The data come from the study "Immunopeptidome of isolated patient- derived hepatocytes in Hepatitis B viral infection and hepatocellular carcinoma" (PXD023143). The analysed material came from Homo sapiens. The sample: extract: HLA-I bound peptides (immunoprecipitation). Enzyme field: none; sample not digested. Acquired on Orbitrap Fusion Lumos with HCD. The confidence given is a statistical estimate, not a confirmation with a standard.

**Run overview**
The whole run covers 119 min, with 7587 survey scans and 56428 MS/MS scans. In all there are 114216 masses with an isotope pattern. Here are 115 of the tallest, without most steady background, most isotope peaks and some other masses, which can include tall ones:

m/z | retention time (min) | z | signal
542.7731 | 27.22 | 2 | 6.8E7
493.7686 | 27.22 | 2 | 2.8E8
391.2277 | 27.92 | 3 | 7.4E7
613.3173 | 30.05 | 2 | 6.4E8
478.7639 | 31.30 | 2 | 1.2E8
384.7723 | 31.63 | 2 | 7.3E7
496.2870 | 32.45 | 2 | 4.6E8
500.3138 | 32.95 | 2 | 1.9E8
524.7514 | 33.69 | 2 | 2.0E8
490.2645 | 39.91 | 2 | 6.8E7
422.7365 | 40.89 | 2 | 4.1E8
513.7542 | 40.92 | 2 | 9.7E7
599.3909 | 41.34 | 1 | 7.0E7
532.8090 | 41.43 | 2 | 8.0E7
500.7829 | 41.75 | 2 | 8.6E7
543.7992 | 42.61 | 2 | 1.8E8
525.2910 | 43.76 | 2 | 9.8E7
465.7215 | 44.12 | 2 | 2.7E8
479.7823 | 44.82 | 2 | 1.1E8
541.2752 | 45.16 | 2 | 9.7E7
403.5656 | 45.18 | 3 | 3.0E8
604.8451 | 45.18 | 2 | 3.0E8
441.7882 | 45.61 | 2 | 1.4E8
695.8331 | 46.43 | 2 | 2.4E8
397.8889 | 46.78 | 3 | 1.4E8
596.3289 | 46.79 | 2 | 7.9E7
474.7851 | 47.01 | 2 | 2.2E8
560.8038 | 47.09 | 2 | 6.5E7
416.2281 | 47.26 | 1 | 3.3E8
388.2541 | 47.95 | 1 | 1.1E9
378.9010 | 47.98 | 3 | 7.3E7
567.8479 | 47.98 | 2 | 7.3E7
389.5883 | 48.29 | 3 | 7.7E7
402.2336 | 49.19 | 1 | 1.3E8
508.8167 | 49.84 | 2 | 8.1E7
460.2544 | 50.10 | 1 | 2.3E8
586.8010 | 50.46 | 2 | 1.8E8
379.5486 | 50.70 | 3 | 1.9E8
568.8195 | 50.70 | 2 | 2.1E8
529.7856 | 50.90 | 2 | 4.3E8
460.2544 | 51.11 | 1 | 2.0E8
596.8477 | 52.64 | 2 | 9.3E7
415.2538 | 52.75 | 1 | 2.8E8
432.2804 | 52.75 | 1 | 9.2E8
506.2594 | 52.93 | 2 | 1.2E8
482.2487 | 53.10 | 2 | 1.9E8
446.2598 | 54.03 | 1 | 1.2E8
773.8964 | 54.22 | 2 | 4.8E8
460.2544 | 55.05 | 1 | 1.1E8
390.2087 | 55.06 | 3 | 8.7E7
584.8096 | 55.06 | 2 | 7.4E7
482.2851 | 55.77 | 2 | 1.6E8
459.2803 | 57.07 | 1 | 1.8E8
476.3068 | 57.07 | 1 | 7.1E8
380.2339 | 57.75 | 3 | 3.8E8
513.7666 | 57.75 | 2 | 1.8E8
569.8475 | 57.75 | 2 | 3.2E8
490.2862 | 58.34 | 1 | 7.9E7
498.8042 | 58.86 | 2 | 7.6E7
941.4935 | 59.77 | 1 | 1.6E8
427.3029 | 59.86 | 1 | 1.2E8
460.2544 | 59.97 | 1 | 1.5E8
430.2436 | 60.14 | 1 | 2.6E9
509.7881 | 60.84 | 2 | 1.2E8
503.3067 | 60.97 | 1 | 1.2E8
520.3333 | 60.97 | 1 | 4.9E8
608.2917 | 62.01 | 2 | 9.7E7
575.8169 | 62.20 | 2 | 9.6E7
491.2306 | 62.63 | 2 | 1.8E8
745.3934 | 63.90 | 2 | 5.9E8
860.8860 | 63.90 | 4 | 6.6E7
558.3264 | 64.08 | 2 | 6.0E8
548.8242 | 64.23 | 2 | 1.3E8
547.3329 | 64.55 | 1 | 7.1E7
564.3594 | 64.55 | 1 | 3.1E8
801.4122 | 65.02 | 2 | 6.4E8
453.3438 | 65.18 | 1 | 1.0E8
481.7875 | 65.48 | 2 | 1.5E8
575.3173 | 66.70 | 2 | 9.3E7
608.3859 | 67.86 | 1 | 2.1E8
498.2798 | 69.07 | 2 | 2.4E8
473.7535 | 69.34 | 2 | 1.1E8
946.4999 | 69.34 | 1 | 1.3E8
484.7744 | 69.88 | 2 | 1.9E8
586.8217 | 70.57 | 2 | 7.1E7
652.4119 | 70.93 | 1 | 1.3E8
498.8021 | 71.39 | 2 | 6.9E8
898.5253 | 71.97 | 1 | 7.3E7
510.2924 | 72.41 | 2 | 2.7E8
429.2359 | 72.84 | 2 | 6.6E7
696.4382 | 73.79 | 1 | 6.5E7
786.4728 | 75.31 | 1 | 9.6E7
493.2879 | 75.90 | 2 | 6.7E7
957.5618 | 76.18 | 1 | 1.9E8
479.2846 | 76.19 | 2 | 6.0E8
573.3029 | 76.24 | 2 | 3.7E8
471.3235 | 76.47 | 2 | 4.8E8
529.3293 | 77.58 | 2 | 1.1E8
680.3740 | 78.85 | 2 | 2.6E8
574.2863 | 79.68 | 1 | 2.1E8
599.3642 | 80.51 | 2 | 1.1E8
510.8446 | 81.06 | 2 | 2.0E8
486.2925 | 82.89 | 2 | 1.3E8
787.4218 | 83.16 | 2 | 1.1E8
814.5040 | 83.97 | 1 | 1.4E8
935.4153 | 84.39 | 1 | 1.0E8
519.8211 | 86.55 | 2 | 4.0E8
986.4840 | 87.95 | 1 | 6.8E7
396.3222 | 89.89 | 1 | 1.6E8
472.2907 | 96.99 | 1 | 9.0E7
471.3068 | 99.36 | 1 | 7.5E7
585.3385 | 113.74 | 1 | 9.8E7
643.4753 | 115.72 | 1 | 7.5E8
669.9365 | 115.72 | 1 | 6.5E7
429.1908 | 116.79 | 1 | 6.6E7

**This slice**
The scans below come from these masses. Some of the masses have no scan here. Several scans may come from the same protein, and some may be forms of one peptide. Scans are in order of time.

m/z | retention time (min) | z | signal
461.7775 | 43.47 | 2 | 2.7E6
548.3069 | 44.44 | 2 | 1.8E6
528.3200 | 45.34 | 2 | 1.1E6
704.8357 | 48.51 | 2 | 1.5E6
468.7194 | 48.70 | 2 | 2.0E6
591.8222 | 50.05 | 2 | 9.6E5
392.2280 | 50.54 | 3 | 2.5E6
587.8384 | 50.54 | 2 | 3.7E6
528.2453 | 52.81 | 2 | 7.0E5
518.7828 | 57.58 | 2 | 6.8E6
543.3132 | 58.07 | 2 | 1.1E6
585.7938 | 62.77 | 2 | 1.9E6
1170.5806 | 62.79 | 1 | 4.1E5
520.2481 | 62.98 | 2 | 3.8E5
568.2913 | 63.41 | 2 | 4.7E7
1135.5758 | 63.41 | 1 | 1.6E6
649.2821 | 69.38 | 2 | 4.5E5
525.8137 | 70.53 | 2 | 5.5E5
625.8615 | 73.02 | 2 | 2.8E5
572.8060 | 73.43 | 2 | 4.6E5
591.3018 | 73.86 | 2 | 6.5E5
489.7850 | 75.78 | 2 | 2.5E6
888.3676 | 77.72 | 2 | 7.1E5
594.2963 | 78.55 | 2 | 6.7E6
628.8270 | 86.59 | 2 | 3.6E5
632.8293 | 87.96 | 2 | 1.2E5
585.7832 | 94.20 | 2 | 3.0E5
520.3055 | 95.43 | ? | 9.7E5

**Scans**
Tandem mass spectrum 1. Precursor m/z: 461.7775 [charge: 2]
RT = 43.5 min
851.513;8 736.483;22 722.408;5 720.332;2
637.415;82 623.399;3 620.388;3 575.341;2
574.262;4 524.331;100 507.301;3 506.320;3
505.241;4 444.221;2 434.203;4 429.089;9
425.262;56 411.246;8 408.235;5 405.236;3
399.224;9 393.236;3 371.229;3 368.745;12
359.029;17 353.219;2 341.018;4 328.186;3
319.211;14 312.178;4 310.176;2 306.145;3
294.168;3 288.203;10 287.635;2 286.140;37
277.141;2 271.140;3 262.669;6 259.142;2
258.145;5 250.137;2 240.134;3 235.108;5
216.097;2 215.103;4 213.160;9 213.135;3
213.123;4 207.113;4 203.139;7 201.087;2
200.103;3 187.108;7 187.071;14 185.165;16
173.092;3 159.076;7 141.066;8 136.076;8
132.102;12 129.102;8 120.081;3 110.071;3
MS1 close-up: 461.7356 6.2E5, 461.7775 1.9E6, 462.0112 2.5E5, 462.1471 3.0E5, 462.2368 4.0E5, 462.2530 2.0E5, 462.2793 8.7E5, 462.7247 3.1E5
Call: ADVIVHRL (90%); else ADVLVHRL (10%)
Marked peaks, taking the likeliest candidate: H immonium at 110.071 | y1+ at 132.102 | a2+ at 159.076 | int. VI-CO at 185.165 | b2+ at 187.071 | int. DV-CO at 187.108 | int. VI at 213.160 | int. DV at 215.103 | a3+ at 258.145 | y4++ at 262.669 | b3+ at 286.140 | y2+ at 288.203 | int. HR at 294.168 | y5++ at 319.211 | int. DVI at 328.186 | y6++ at 368.745 | a4+ at 371.229 | int. VHR at 393.236 | b4+ at 399.224 | y3-NH3+ at 408.235 | y3+ at 425.262 | y4-H2O+ at 506.320 | y4-NH3+ at 507.301 | y4+ at 524.331 | y5-NH3+ at 620.388 | y5+ at 637.415 | y6+ at 736.483 | y7+ at 851.513

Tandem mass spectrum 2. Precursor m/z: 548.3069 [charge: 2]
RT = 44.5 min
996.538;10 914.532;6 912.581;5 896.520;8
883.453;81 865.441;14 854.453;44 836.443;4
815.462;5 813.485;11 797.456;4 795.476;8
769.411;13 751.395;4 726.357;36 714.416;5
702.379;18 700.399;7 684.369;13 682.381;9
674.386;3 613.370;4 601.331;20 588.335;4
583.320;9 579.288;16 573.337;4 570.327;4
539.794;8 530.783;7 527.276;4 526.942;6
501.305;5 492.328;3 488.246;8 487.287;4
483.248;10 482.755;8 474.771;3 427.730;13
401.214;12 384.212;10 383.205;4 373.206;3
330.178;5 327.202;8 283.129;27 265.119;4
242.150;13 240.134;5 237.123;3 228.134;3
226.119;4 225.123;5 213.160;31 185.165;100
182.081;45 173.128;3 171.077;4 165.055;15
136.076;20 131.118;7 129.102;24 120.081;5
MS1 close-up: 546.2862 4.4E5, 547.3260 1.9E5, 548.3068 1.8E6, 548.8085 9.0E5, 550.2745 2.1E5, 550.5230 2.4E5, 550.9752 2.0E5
Call: VINSKASLTY (99%)
Marked peaks: Y immonium at 136.076 | y1+ at 182.081 | a2+ at 185.165 | b2+ at 213.160 | int. IN at 228.134 | y2-H2O+ at 265.119 | y2+ at 283.129 | b3+ at 327.202 | int. NSK at 330.178 | int. ASLT at 373.206 | int. NSKA at 401.214 | y4+ at 483.248 | p-NH3++ at 539.794 | b6+ at 613.370 | y6+ at 682.381 | b7+ at 700.399 | y7-H2O+ at 751.395 | y7+ at 769.411 | b8-H2O+ at 795.476 | b8+ at 813.485 | y8-H2O+ at 865.441 | y8+ at 883.453 | b9-H2O+ at 896.520 | b9+ at 914.532 | y9+ at 996.538

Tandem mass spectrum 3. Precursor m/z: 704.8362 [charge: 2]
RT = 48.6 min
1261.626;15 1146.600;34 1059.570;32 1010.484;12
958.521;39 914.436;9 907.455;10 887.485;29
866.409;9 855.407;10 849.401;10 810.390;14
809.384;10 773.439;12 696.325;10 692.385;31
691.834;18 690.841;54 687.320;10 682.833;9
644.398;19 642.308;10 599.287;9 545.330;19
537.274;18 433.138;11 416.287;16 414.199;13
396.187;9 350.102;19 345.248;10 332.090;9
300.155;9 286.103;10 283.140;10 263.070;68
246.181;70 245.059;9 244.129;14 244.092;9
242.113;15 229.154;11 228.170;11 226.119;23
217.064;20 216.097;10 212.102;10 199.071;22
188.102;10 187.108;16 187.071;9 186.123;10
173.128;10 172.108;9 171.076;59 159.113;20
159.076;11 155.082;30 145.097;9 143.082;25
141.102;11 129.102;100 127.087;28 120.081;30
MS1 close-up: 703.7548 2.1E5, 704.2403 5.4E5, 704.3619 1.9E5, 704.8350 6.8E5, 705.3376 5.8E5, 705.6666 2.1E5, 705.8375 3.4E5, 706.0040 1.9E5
Call: M[Oxidation]DSTANEVEAVKV (99%)
Marked peaks: b2-CH4SO+ at 199.071 | y2-H2O+ at 228.170 | y2-NH3+ at 229.154 | b2-H2O+ at 245.059 | y2+ at 246.181 | b2+ at 263.070 | b3-CH4SO+ at 286.103 | int. VEA at 300.155 | b3-H2O+ at 332.090 | y3+ at 345.248 | b3+ at 350.102 | int. ANEV at 414.199 | y4+ at 416.287 | b4-H2O+ at 433.138 | y5+ at 545.330 | y6+ at 644.398 | p-NH3++ at 696.325 | y7+ at 773.439 | y8+ at 887.485 | y9+ at 958.521 | y10+ at 1059.570 | y11+ at 1146.600 | y12+ at 1261.626

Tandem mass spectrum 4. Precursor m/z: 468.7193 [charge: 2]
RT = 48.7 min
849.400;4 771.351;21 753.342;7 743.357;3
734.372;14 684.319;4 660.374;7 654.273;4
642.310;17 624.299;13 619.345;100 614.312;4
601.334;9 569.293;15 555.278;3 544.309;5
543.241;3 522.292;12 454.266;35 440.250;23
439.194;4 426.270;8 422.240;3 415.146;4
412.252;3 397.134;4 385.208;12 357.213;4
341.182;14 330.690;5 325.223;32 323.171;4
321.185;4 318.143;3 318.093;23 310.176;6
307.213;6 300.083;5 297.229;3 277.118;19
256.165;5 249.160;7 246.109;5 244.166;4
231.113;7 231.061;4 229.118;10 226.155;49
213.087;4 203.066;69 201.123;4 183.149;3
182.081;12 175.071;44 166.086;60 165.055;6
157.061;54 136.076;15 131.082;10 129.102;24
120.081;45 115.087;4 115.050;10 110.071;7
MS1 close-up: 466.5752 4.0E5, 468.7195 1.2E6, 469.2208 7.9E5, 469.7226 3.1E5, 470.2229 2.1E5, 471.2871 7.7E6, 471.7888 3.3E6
Call: SDDPKVEF (99%)
Marked peaks: F immonium at 120.081 | y1+ at 166.086 | a2+ at 175.071 | int. VE-CO at 201.123 | b2+ at 203.066 | int. DP at 213.087 | int. PK at 226.155 | int. VE at 229.118 | int. DD at 231.061 | y2-H2O+ at 277.118 | b3-H2O+ at 300.083 | y5++ at 310.176 | b3+ at 318.093 | int. PKV at 325.223 | int. DPK at 341.182 | int. KVE at 357.213 | b4-H2O+ at 397.134 | b4+ at 415.146 | int. DPKV at 440.250 | int. PKVE at 454.266 | y4+ at 522.292 | b5+ at 543.241 | y5-H2O+ at 601.334 | a6+ at 614.312 | y5+ at 619.345 | b6-H2O+ at 624.299 | b6+ at 642.310 | y6+ at 734.372 | a7+ at 743.357 | b7-H2O+ at 753.342 | b7+ at 771.351 | y7+ at 849.400

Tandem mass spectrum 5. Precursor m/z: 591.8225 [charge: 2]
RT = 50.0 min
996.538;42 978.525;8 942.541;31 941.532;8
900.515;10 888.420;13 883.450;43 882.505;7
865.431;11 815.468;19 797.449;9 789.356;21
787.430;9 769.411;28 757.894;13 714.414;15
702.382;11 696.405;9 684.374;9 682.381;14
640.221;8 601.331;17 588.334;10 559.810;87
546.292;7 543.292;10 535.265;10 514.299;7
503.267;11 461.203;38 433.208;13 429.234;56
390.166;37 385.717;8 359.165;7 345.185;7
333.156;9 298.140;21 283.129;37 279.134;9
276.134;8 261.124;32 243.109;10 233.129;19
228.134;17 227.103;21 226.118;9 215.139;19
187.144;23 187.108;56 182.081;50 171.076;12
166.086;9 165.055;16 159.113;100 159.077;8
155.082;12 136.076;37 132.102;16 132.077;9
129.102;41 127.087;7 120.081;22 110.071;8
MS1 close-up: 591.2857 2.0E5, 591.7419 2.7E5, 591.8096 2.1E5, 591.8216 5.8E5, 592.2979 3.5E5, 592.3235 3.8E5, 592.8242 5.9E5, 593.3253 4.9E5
Compared with scan 2, this peptide measures about 87.03 Da heavier. The peaks in common include scan 2's y1+, y2+, y6+, y7+, y8+ and y9+. Moved by the same mass: scan 2's b7+ to 787.430 (b8+ here), b8+ to 900.515 (b9+ here).
Call: SVINSKASLTY (99%)
Marked peaks: Y immonium at 136.076 | a2+ at 159.113 | y1+ at 182.081 | b2+ at 187.108 | y2+ at 283.129 | y6+ at 682.381 | y7+ at 769.411 | b8+ at 787.430 | b9-H2O+ at 882.505 | y8+ at 883.450 | b9+ at 900.515 | y9-H2O+ at 978.525 | y9+ at 996.538

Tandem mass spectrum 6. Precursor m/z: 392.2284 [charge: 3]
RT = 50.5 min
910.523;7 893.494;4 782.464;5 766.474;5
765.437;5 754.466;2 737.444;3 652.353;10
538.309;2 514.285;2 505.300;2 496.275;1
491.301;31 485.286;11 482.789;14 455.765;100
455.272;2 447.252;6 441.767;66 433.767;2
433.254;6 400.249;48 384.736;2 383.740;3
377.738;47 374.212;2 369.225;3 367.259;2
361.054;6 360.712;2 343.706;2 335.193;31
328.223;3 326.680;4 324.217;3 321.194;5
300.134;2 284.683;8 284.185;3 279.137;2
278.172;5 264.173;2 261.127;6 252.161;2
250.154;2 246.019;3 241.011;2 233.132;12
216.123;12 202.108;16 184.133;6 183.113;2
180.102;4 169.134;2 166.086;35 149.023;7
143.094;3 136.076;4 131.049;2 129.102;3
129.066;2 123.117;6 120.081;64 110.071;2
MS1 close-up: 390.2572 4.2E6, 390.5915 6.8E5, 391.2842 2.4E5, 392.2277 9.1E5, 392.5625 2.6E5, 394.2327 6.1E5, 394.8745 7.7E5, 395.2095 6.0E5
Call: RIRENIQVF (99%)
Marked peaks: F immonium at 120.081 | y1+ at 166.086 | b4++ at 278.172 | b5-NH3++ at 326.680 | b5++ at 335.193 | b7-NH3++ at 447.252 | b7++ at 455.765 | b8++ at 505.300 | b4-NH3+ at 538.309 | b5-NH3+ at 652.353 | a6+ at 754.466 | b6-NH3+ at 765.437 | b6+ at 782.464 | b7-NH3+ at 893.494 | b7+ at 910.523

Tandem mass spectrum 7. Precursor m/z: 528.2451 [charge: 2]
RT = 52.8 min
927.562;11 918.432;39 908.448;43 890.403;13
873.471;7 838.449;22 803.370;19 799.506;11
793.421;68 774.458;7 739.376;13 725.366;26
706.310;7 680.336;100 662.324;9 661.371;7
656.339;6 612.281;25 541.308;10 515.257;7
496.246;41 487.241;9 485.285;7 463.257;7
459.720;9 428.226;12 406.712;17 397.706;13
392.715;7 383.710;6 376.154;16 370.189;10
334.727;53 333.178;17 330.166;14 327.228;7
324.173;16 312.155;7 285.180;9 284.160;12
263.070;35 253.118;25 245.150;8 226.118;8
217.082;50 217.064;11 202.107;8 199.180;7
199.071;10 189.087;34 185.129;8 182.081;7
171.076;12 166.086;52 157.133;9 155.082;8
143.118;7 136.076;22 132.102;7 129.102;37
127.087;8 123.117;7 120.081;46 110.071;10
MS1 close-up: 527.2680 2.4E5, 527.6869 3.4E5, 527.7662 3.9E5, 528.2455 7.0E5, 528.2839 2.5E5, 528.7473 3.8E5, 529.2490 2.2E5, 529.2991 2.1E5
Call: M[Oxidation]DLGRVDSF (99%)
Marked peaks: F immonium at 120.081 | y1+ at 166.086 | b2-CH4SO+ at 199.071 | y2+ at 253.118 | b2+ at 263.070 | b3-CH4SO+ at 312.155 | b3+ at 376.154 | int. GRVD at 428.226 | p-CH4SO++ at 496.246 | y6-H2O+ at 662.324 | y6+ at 680.336 | b7-CH4SO+ at 739.376 | y7+ at 793.421 | b7+ at 803.370 | b8+ at 890.403 | y8+ at 908.448
Likely interfering peptide: SELLKNM[Oxidation]GF, charge 2, m/z 527.77; its peaks: b2+ at 217.082 | b3+ at 330.166 | y5+ at 612.281 | y6+ at 725.366 | y7+ at 838.449

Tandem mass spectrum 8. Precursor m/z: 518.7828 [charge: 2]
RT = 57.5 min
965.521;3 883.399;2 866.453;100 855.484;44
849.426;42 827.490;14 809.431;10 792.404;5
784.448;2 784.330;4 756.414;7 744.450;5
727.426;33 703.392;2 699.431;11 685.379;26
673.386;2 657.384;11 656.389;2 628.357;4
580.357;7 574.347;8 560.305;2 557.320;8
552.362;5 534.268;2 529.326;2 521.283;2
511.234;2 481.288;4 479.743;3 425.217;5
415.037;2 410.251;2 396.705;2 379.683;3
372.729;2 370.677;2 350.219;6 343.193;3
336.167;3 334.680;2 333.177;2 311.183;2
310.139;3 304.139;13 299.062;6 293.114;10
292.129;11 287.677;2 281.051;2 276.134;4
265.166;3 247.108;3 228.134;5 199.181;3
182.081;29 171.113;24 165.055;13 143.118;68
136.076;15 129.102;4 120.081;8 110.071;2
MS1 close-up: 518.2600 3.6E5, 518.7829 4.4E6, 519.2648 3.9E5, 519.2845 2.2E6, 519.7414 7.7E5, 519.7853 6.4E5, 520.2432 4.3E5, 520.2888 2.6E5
Call: AVGPRVFQY (99%)
Marked peaks: F immonium at 120.081 | Y immonium at 136.076 | a2+ at 143.118 | b2+ at 171.113 | y1+ at 182.081 | b3+ at 228.134 | int. FQ at 276.134 | y2-H2O+ at 292.129 | y2-NH3+ at 293.114 | y2+ at 310.139 | int. GPR at 311.183 | y6-NH3++ at 396.705 | int. VGPR at 410.251 | y7-NH3++ at 425.217 | b5+ at 481.288 | a6+ at 552.362 | b6+ at 580.357 | int. PRVFQ at 628.357 | a7+ at 699.431 | b7+ at 727.426 | y6-NH3+ at 792.404 | y6+ at 809.431 | a8+ at 827.490 | y7-NH3+ at 849.426 | b8+ at 855.484 | y7+ at 866.453 | y8+ at 965.521

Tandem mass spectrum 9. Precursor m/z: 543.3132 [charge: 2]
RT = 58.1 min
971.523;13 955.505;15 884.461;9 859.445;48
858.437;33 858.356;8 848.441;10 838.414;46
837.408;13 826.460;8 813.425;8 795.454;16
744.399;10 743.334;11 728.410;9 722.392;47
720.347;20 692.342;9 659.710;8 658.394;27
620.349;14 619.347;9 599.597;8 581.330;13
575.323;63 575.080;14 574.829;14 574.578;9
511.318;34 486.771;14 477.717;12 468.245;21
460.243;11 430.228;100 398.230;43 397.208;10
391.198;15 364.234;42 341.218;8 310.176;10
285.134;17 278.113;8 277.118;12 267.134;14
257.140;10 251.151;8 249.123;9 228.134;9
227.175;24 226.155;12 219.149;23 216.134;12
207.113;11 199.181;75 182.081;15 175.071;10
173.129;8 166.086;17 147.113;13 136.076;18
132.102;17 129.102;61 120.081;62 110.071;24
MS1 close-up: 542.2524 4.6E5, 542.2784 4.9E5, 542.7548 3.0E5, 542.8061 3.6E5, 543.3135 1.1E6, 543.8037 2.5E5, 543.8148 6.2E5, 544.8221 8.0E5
Call: LLHFPM[Oxidation]ALK (99%)
Marked peaks: H immonium at 110.071 | F immonium at 120.081 | y1-H2O+ at 129.102 | y1+ at 147.113 | a2+ at 199.181 | b2+ at 227.175 | b3+ at 364.234 | y7-CH4SO++ at 398.230 | y7++ at 430.228 | y8++ at 486.771 | y5+ at 575.323 | y6-CH4SO+ at 658.394 | y6+ at 722.392 | y7-CH4SO+ at 795.454 | y7+ at 859.445 | y8-NH3+ at 955.505
Likely interfering peptide: ILNYIASKY, charge 2, m/z 542.81; its peaks: y1+ at 182.081 | y2+ at 310.176 | b3+ at 341.218 | y3+ at 397.208 | y4+ at 468.245 | y5+ at 581.330 | y7+ at 858.437 | y8+ at 971.523

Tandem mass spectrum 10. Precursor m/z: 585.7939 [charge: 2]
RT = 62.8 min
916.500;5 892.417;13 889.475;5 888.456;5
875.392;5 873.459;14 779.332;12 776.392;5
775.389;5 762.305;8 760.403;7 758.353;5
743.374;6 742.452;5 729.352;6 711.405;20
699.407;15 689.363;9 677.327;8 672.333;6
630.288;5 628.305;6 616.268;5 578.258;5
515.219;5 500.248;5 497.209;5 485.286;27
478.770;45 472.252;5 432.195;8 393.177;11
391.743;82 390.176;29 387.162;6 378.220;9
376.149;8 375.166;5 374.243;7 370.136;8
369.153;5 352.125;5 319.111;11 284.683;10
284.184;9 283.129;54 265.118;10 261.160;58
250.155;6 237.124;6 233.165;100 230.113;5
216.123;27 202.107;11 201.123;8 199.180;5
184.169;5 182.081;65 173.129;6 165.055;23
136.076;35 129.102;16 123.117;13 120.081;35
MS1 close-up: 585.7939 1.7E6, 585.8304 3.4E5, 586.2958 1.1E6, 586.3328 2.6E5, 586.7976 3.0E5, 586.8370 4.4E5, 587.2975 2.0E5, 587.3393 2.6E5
Call: FIISNGGAQTY (99%)
Marked peaks: F immonium at 120.081 | Y immonium at 136.076 | int. IS-CO at 173.129 | y1+ at 182.081 | int. IS at 201.123 | int. QT at 230.113 | a2+ at 233.165 | b2+ at 261.160 | y2-H2O+ at 265.118 | y2+ at 283.129 | b3+ at 374.243 | y3-H2O+ at 393.177 | y6-H2O+ at 578.258 | b7-NH3+ at 672.333 | b7+ at 689.363 | b8-NH3+ at 743.374 | b8+ at 760.403 | y8-H2O+ at 779.332 | b9+ at 888.456 | y9-H2O+ at 892.417

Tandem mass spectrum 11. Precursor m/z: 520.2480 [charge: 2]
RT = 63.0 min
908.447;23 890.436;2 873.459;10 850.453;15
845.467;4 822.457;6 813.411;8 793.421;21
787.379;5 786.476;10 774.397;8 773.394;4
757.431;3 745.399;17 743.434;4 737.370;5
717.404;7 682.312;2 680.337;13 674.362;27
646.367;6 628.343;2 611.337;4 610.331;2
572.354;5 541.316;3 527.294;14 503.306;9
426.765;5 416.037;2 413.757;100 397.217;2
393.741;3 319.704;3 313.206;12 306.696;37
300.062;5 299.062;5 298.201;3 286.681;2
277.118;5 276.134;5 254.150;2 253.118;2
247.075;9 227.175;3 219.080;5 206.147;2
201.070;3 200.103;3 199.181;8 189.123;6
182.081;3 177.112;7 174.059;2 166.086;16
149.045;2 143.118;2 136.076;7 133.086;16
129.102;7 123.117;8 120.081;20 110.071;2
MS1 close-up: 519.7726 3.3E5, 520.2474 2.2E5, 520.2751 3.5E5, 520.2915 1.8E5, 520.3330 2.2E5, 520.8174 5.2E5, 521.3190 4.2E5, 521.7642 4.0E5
Relative to scan 7, this peptide measures about 15.99 Da lighter. Shared peaks include scan 7's y1+, y2+, y6+, y7+ and y8+. Shifted by that mass: that scan's b2+ to 247.075, b7+ to 787.379.
Call: MDLGRVDSF (99%)
Marked peaks: F immonium at 120.081 | y1+ at 166.086 | a2+ at 219.080 | b2+ at 247.075 | y2+ at 253.118 | y7++ at 397.217 | y6+ at 680.337 | b7+ at 787.379 | y7+ at 793.421 | y8-H2O+ at 890.436 | y8+ at 908.447

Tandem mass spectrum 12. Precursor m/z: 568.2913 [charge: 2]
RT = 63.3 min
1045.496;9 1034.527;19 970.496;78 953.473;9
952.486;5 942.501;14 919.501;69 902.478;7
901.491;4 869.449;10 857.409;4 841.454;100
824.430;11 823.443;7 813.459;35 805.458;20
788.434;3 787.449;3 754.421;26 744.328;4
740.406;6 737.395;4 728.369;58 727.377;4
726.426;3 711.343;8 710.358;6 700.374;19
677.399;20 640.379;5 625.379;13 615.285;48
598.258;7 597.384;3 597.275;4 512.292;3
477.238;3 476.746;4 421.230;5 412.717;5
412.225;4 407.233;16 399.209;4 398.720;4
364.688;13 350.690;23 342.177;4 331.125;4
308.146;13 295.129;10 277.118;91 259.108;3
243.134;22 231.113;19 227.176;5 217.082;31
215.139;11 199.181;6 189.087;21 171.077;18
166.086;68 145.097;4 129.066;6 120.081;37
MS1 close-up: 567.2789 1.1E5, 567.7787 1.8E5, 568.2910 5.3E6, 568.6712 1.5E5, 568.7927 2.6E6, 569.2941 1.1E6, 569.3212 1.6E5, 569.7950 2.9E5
Call: TDNQRILEF (99%)
Marked peaks: F immonium at 120.081 | y1+ at 166.086 | a2+ at 189.087 | int. IL-CO at 199.181 | int. LE-CO at 215.139 | b2+ at 217.082 | int. IL at 227.176 | int. LE at 243.134 | y2-H2O+ at 277.118 | y2+ at 295.129 | b5++ at 308.146 | b3+ at 331.125 | b6++ at 364.688 | int. NQR at 399.209 | b7-H2O++ at 412.225 | b7-NH3++ at 412.717 | b7++ at 421.230 | b8-H2O++ at 476.746 | b8-NH3++ at 477.238 | int. NQRI at 512.292 | b5-H2O+ at 597.275 | b5-NH3+ at 598.258 | b5+ at 615.285 | y5+ at 677.399 | a6+ at 700.374 | b6-H2O+ at 710.358 | b6-NH3+ at 711.343 | b6+ at 728.369 | y6-H2O+ at 787.449 | y6-NH3+ at 788.434 | y6+ at 805.458 | a7+ at 813.459 | b7-H2O+ at 823.443 | b7-NH3+ at 824.430 | b7+ at 841.454 | y7-H2O+ at 901.491 | y7-NH3+ at 902.478 | y7+ at 919.501 | a8+ at 942.501 | b8-H2O+ at 952.486 | b8-NH3+ at 953.473 | b8+ at 970.496 | y8+ at 1034.527

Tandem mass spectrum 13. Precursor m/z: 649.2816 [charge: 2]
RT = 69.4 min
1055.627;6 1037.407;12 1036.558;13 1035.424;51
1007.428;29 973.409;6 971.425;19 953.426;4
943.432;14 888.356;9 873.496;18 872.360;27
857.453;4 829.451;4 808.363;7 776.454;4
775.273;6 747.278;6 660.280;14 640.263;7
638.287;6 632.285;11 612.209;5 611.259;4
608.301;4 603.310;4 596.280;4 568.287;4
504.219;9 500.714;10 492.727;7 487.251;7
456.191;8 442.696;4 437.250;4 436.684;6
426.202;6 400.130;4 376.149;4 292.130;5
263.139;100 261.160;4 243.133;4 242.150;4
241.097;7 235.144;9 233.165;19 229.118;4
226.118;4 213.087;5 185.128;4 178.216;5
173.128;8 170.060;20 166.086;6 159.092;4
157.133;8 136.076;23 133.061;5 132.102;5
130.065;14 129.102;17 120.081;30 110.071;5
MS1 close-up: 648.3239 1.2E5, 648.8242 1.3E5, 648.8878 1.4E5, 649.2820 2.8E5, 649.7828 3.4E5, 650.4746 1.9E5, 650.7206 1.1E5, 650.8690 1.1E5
Call: FLM[Oxidation]DHPDYPF (99%)
Marked peaks: H immonium at 110.071 | F immonium at 120.081 | Y immonium at 136.076 | y1+ at 166.086 | int. PD at 213.087 | a2+ at 233.165 | b2+ at 261.160 | y2+ at 263.139 | int. PDY at 376.149 | int. M[Oxidation]DH at 400.130 | y3+ at 426.202 | b7++ at 436.684 | b5-CH4SO+ at 596.280 | a5+ at 632.285 | y5+ at 638.287 | b5+ at 660.280 | b7-CH4SO+ at 808.363 | b7+ at 872.360 | b8-CH4SO+ at 971.425 | y8-CH4SO+ at 973.409 | a8+ at 1007.428 | b8+ at 1035.424 | y8+ at 1037.407

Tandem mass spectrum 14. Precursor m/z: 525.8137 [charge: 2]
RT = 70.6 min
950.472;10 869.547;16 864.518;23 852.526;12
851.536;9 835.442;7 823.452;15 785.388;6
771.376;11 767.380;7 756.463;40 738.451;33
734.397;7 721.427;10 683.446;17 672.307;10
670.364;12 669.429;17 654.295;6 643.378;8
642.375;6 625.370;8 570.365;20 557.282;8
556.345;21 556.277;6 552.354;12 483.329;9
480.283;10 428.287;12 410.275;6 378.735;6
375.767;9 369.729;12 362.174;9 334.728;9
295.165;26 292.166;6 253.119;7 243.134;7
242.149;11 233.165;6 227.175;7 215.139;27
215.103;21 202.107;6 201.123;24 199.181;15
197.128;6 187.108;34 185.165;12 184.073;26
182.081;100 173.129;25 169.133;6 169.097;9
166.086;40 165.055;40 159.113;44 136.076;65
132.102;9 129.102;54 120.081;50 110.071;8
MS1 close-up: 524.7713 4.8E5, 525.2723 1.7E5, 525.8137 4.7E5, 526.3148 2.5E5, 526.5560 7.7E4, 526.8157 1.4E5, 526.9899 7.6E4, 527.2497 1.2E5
Call: SVKLQLSLY (98%)
Marked peaks: Y immonium at 136.076 | a2+ at 159.113 | b2-H2O+ at 169.097 | int. LS-CO at 173.129 | y1+ at 182.081 | b2+ at 187.108 | int. LS at 201.123 | int. LQ at 242.149 | y2+ at 295.165 | b7-H2O++ at 369.729 | b7++ at 378.735 | b4-H2O+ at 410.275 | b4+ at 428.287 | int. KLQL at 483.329 | b5+ at 556.345 | b6+ at 669.429 | b7-H2O+ at 738.451 | b7+ at 756.463 | b8-H2O+ at 851.536 | b8-NH3+ at 852.526 | y7+ at 864.518 | b8+ at 869.547

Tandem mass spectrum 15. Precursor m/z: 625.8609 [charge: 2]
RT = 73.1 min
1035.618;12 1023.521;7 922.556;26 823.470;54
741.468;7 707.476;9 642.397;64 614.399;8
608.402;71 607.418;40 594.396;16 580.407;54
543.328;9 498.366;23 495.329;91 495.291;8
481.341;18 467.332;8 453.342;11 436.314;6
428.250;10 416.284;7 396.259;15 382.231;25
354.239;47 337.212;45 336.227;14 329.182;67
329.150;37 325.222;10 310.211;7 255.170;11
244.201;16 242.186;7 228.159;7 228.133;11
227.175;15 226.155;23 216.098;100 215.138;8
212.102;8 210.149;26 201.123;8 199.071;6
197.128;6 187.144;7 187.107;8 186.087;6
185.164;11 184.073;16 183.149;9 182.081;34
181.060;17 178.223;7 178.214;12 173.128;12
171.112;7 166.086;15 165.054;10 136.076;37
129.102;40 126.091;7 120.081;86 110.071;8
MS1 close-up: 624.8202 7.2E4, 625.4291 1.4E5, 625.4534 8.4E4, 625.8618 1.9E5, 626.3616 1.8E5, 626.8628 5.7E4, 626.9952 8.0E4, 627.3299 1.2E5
Call: SQIVPKVAVFY (99%)
Marked peaks: F immonium at 120.081 | Y immonium at 136.076 | y1+ at 182.081 | b2-NH3+ at 199.071 | b2+ at 216.098 | int. IVP at 310.211 | int. VPK at 325.222 | y2+ at 329.150 | b3+ at 329.182 | int. PKVA at 396.259 | b4+ at 428.250 | int. PKVAV at 495.329 | int. PKVAVF at 642.397 | y7+ at 823.470 | y9+ at 1035.618

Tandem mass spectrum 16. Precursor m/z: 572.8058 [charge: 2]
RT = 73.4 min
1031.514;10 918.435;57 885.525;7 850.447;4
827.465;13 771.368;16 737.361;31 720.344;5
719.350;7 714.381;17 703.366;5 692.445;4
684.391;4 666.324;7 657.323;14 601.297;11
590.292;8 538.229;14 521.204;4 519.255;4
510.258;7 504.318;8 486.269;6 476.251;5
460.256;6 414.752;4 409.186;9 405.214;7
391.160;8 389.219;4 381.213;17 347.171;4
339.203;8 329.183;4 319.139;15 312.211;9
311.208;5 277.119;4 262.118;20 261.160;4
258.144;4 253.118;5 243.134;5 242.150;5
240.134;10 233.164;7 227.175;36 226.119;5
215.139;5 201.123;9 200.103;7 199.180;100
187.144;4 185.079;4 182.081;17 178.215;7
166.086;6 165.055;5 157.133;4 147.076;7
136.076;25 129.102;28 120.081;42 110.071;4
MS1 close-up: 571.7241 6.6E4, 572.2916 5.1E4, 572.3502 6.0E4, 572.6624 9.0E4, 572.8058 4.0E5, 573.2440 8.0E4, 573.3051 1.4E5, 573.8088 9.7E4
Call: IIFNFEKAY (99%)
Marked peaks: F immonium at 120.081 | Y immonium at 136.076 | y1+ at 182.081 | a2+ at 199.180 | b2+ at 227.175 | int. IF-CO at 233.164 | int. EK-H2O at 240.134 | y2+ at 253.118 | int. EK at 258.144 | int. IF at 261.160 | int. FN at 262.118 | int. FE at 277.119 | int. EKA at 329.183 | y3+ at 381.213 | int. NFE at 391.160 | int. FEK at 405.214 | int. FNF at 409.186 | int. FEKA at 476.251 | y4+ at 510.258 | int. NFEK at 519.255 | int. FNFE at 538.229 | y5+ at 657.323 | y6+ at 771.368 | y7+ at 918.435 | y8+ at 1031.514

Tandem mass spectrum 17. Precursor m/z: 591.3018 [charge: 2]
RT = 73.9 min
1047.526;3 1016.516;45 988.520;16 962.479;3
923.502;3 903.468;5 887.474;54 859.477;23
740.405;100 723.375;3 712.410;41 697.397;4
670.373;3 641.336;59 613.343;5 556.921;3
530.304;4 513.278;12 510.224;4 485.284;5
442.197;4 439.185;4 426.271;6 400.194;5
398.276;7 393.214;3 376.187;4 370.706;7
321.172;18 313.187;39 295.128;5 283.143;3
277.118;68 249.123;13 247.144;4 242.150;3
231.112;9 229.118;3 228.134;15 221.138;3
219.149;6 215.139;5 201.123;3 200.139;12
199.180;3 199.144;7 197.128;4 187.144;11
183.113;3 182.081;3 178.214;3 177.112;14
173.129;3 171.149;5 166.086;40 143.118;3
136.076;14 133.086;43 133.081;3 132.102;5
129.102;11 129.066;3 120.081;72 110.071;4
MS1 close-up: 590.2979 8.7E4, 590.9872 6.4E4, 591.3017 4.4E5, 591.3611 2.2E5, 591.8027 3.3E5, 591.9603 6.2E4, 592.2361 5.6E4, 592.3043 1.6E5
Call: RENIQVFEF (99%)
Marked peaks: F immonium at 120.081 | y1+ at 166.086 | int. NI-CO at 200.139 | int. VF-CO at 219.149 | int. NI at 228.134 | int. IQ at 242.150 | int. VF at 247.144 | y2-H2O+ at 277.118 | y2+ at 295.128 | b5++ at 321.172 | b6++ at 370.706 | int. VFE at 376.187 | b3+ at 400.194 | y3+ at 442.197 | a4+ at 485.284 | b4+ at 513.278 | a5+ at 613.343 | b5+ at 641.336 | a6+ at 712.410 | b6-NH3+ at 723.375 | b6+ at 740.405 | a7+ at 859.477 | b7+ at 887.474 | a8+ at 988.520 | b8+ at 1016.516

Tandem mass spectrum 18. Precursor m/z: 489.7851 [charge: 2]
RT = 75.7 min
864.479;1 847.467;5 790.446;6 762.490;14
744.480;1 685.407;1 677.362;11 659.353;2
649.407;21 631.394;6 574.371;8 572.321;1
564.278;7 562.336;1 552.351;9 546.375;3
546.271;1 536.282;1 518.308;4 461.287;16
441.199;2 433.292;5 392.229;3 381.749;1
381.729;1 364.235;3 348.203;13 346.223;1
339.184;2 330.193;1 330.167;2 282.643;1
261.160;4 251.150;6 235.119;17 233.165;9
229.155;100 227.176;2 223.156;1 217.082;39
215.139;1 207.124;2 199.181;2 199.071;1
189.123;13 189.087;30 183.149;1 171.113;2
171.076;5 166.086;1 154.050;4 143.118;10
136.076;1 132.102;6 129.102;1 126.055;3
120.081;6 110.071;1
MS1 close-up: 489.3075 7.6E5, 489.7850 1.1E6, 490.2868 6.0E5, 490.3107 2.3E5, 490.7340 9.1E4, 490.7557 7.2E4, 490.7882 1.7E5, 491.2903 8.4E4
Call: SELPHLIGI (99%)
Marked peaks: H immonium at 110.071 | y1+ at 132.102 | y2-H2O+ at 171.113 | a2+ at 189.087 | y2+ at 189.123 | b2-H2O+ at 199.071 | int. LI-CO at 199.181 | int. PH-CO at 207.124 | b2+ at 217.082 | int. HL-CO at 223.156 | int. LI at 227.176 | int. PH at 235.119 | int. HL at 251.150 | b5++ at 282.643 | b3+ at 330.167 | b6++ at 339.184 | int. LPH at 348.203 | int. HLI at 364.235 | y7++ at 381.749 | int. LPHL at 461.287 | int. PHLIG at 518.308 | a5+ at 536.282 | b5-H2O+ at 546.271 | y5+ at 552.351 | b5+ at 564.278 | y6+ at 649.407 | b6-H2O+ at 659.353 | b6+ at 677.362 | y7+ at 762.490 | b7+ at 790.446 | b8+ at 847.467

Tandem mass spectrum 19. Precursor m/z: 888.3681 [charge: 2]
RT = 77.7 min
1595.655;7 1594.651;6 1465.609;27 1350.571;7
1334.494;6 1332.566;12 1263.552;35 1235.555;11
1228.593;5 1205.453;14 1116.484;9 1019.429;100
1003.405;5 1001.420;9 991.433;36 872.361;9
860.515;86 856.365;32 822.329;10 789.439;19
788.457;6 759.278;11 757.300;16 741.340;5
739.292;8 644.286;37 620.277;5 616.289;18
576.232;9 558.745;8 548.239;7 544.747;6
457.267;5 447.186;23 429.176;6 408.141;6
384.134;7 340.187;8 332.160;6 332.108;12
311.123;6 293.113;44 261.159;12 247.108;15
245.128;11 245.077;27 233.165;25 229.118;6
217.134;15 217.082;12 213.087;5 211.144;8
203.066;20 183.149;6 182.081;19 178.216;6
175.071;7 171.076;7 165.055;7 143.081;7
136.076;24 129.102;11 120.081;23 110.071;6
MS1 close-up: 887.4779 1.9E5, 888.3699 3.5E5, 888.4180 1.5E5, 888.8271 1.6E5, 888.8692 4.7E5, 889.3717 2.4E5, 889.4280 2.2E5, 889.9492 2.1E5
Call: FLMDHPDYPFSDEY (99%)
Marked peaks: H immonium at 110.071 | F immonium at 120.081 | Y immonium at 136.076 | int. SD-CO at 175.071 | y1+ at 182.081 | int. SD at 203.066 | int. PD at 213.087 | int. DE-CO at 217.082 | int. PF-CO at 217.134 | a2+ at 233.165 | int. DE at 245.077 | int. PF at 245.128 | b2+ at 261.159 | y2-H2O+ at 293.113 | y2+ at 311.123 | int. SDE at 332.108 | int. PFS at 332.160 | int. MDH at 384.134 | y3-H2O+ at 408.141 | int. PFSD at 447.186 | b9++ at 558.745 | int. PFSDE at 576.232 | a5+ at 616.289 | b5+ at 644.286 | y6-H2O+ at 739.292 | b6+ at 741.340 | y6+ at 757.300 | b7+ at 856.365 | a8+ at 991.433 | b8-H2O+ at 1001.420 | b8+ at 1019.429 | b9+ at 1116.484 | a10+ at 1235.555 | b10+ at 1263.552 | b11-H2O+ at 1332.566 | b11+ at 1350.571 | b12+ at 1465.609 | b13+ at 1594.651 | b13+ isotope at 1595.655

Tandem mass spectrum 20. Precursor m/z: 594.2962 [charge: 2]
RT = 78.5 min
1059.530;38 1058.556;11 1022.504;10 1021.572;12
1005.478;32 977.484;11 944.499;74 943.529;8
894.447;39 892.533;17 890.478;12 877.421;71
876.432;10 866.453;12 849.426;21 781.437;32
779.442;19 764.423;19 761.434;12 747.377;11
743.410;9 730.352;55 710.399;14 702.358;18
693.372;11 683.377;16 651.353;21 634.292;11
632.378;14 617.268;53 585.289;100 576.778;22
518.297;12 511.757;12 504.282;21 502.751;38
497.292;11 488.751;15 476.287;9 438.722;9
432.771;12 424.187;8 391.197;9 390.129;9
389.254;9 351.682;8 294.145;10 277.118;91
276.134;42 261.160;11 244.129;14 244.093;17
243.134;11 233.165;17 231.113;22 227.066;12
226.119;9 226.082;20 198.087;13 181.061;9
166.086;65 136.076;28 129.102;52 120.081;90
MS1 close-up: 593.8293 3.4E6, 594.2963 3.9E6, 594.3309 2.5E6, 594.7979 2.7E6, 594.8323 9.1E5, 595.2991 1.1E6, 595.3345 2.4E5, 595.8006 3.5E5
Call: QDYARIFQF (99%)
Marked peaks: F immonium at 120.081 | Y immonium at 136.076 | y1+ at 166.086 | b2-H2O+ at 226.082 | b2-NH3+ at 227.066 | int. IF-CO at 233.165 | b2+ at 244.093 | int. IF at 261.160 | y2-H2O+ at 276.134 | y2-NH3+ at 277.118 | y2+ at 294.145 | b3-NH3+ at 390.129 | y3-NH3+ at 424.187 | b7-H2O++ at 438.722 | b8-H2O++ at 502.751 | b8++ at 511.757 | p-H2O++ at 585.289 | b5-NH3+ at 617.268 | b5+ at 634.292 | y5-NH3+ at 693.372 | y5+ at 710.399 | b6-NH3+ at 730.352 | b6+ at 747.377 | y6+ at 781.437 | a7+ at 866.453 | b7-H2O+ at 876.432 | b7-NH3+ at 877.421 | b7+ at 894.447 | y7+ at 944.499 | b8-NH3+ at 1005.478 | b8+ at 1022.504 | y8+ at 1059.530
Likely interfering peptide: KDFIKFIEF, charge 2, m/z 593.83; its peaks: b2+ at 244.129 | b3+ at 391.197 | b4+ at 504.282 | b5+ at 632.378 | y5+ at 683.377 | b6+ at 779.442 | b7+ at 892.533 | y7+ at 943.529 | b8+ at 1021.572 | y8+ at 1058.556

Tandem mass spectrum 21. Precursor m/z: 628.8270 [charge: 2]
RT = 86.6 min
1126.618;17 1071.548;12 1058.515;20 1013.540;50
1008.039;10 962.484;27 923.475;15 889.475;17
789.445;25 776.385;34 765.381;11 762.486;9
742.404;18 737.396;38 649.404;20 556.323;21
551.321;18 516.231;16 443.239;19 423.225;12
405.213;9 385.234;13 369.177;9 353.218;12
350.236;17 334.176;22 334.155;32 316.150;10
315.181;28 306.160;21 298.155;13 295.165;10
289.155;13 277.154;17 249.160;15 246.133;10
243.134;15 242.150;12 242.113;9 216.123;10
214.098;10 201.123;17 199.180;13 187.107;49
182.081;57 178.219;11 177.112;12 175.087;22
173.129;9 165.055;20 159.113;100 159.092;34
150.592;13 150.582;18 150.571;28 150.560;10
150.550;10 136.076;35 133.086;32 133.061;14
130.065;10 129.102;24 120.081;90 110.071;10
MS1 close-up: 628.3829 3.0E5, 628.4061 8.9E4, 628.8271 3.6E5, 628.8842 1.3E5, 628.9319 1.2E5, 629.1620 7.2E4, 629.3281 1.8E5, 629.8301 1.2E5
Call: SVFWWKQLY (99%)
Marked peaks: F immonium at 120.081 | Y immonium at 136.076 | W immonium at 159.092 | a2+ at 159.113 | y1+ at 182.081 | b2+ at 187.107 | y2-H2O+ at 277.154 | y2+ at 295.165 | b3+ at 334.176 | y3-H2O+ at 405.213 | y3+ at 423.225 | int. WKQ at 443.239 | y4+ at 551.321 | int. WKQL at 556.323 | y5+ at 737.396 | y6+ at 923.475 | b7+ at 962.484

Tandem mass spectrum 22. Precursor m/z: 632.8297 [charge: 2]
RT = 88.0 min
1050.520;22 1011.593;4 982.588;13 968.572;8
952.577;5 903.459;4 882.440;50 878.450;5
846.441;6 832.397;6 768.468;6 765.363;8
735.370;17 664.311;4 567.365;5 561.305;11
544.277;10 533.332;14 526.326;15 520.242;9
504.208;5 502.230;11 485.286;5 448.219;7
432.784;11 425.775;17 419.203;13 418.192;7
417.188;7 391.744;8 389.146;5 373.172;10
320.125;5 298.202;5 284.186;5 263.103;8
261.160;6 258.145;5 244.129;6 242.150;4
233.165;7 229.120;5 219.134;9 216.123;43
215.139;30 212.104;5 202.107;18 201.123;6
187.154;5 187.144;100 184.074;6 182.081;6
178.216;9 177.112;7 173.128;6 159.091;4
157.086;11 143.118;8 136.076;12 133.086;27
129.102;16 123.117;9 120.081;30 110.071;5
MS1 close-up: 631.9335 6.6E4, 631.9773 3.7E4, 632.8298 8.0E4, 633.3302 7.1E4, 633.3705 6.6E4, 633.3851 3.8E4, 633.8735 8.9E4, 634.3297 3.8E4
Call: none found

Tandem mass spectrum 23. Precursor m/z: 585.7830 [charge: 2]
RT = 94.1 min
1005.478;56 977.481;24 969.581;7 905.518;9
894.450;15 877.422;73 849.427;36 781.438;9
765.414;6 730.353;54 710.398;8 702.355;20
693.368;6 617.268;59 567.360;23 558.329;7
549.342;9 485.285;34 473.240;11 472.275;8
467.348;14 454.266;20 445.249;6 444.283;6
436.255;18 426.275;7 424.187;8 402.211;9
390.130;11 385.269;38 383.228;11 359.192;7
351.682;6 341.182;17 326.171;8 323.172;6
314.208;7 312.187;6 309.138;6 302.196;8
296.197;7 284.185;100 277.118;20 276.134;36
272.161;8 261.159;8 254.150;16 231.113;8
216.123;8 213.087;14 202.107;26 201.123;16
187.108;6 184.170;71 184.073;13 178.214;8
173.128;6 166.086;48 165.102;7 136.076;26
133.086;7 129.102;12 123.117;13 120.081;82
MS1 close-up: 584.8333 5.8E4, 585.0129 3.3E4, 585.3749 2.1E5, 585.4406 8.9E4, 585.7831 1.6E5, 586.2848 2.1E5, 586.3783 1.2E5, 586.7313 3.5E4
Relative to scan 20, this peptide measures about 17.03 Da lighter. Recurring here: that scan's y1+, y5+ and y6+. Shifted by that mass: scan 20's b5+ to 617.268, b6+ to 730.353, b7+ to 877.422, b8+ to 1005.478.
Call: [Gln->pyro-Glu]-QDYARIFQF (99%)
Marked peaks: F immonium at 120.081 | Y immonium at 136.076 | y1+ at 166.086 | y2-H2O+ at 276.134 | y2-NH3+ at 277.118 | b5++ at 309.138 | b3+ at 390.130 | y3-NH3+ at 424.187 | b5+ at 617.268 | y5-NH3+ at 693.368 | a6+ at 702.355 | y5+ at 710.398 | b6+ at 730.353 | y6+ at 781.438 | a7+ at 849.427 | b7+ at 877.422 | a8+ at 977.481 | b8+ at 1005.478

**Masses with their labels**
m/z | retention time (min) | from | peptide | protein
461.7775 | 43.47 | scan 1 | ADVIVHRL | DIS3 (or a close relative)
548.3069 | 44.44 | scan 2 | VINSKASLTY | DIS3
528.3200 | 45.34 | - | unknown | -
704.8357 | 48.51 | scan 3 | M[Oxidation]DSTANEVEAVKV | P4HB
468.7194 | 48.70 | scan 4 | SDDPKVEF | COL6A3
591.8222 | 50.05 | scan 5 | SVINSKASLTY | DIS3
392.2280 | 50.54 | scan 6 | RIRENIQVF | AKR1C4
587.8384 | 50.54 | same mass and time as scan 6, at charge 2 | RIRENIQVF | AKR1C4
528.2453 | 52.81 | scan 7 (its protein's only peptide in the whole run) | M[Oxidation]DLGRVDSF | ABCA9 (rests on one peptide)
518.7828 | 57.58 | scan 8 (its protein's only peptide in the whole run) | AVGPRVFQY | ALG1 (rests on one peptide)
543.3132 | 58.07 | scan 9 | LLHFPM[Oxidation]ALK | AKR1C4
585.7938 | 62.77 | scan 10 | FIISNGGAQTY | OSBP
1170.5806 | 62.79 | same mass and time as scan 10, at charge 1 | FIISNGGAQTY | OSBP
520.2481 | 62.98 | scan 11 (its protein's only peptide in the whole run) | MDLGRVDSF | ABCA9 (rests on one peptide)
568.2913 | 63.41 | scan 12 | TDNQRILEF | P4HB
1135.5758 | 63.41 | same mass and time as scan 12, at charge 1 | TDNQRILEF | P4HB
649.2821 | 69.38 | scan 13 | FLM[Oxidation]DHPDYPF | AKR1C4
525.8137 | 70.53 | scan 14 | SVKLQLSLY | SCARB1
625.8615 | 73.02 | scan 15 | SQIVPKVAVFY | ATP2C1
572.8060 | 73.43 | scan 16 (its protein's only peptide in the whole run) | IIFNFEKAY | AP1S1 (or a close relative) (rests on one peptide)
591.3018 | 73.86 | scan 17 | RENIQVFEF | AKR1C4
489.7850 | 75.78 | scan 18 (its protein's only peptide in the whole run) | SELPHLIGI | KIF16B (rests on one peptide)
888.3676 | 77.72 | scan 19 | FLMDHPDYPFSDEY | AKR1C4
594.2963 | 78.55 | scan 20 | QDYARIFQF | TSR1
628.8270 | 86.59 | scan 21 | SVFWWKQLY | MS4A7
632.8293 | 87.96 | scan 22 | unknown | -
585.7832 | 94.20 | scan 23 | [Gln->pyro-Glu]-QDYARIFQF | TSR1
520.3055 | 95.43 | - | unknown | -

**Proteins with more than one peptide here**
- Scans 1, 2 and 5: 3 peptides of Exosome complex exonuclease RRP44 (DIS3, Q9Y2L1). These scans cover residues 580-590 and 783-790 of its 958 residues. 1 of the peptides could also come from a close relative.
- Scans 3 and 12: 2 peptides of Protein disulfide-isomerase (P4HB, P07237). These scans cover residues 296-304 and 425-437 of its 508 residues.
- Scans 6, 9, 13, 17 and 19: 5 peptides of Aldo-keto reductase family 1 member C4 (AKR1C4, P17516). These scans cover residues 115-123, 276-286 and 310-323 of its 323 residues.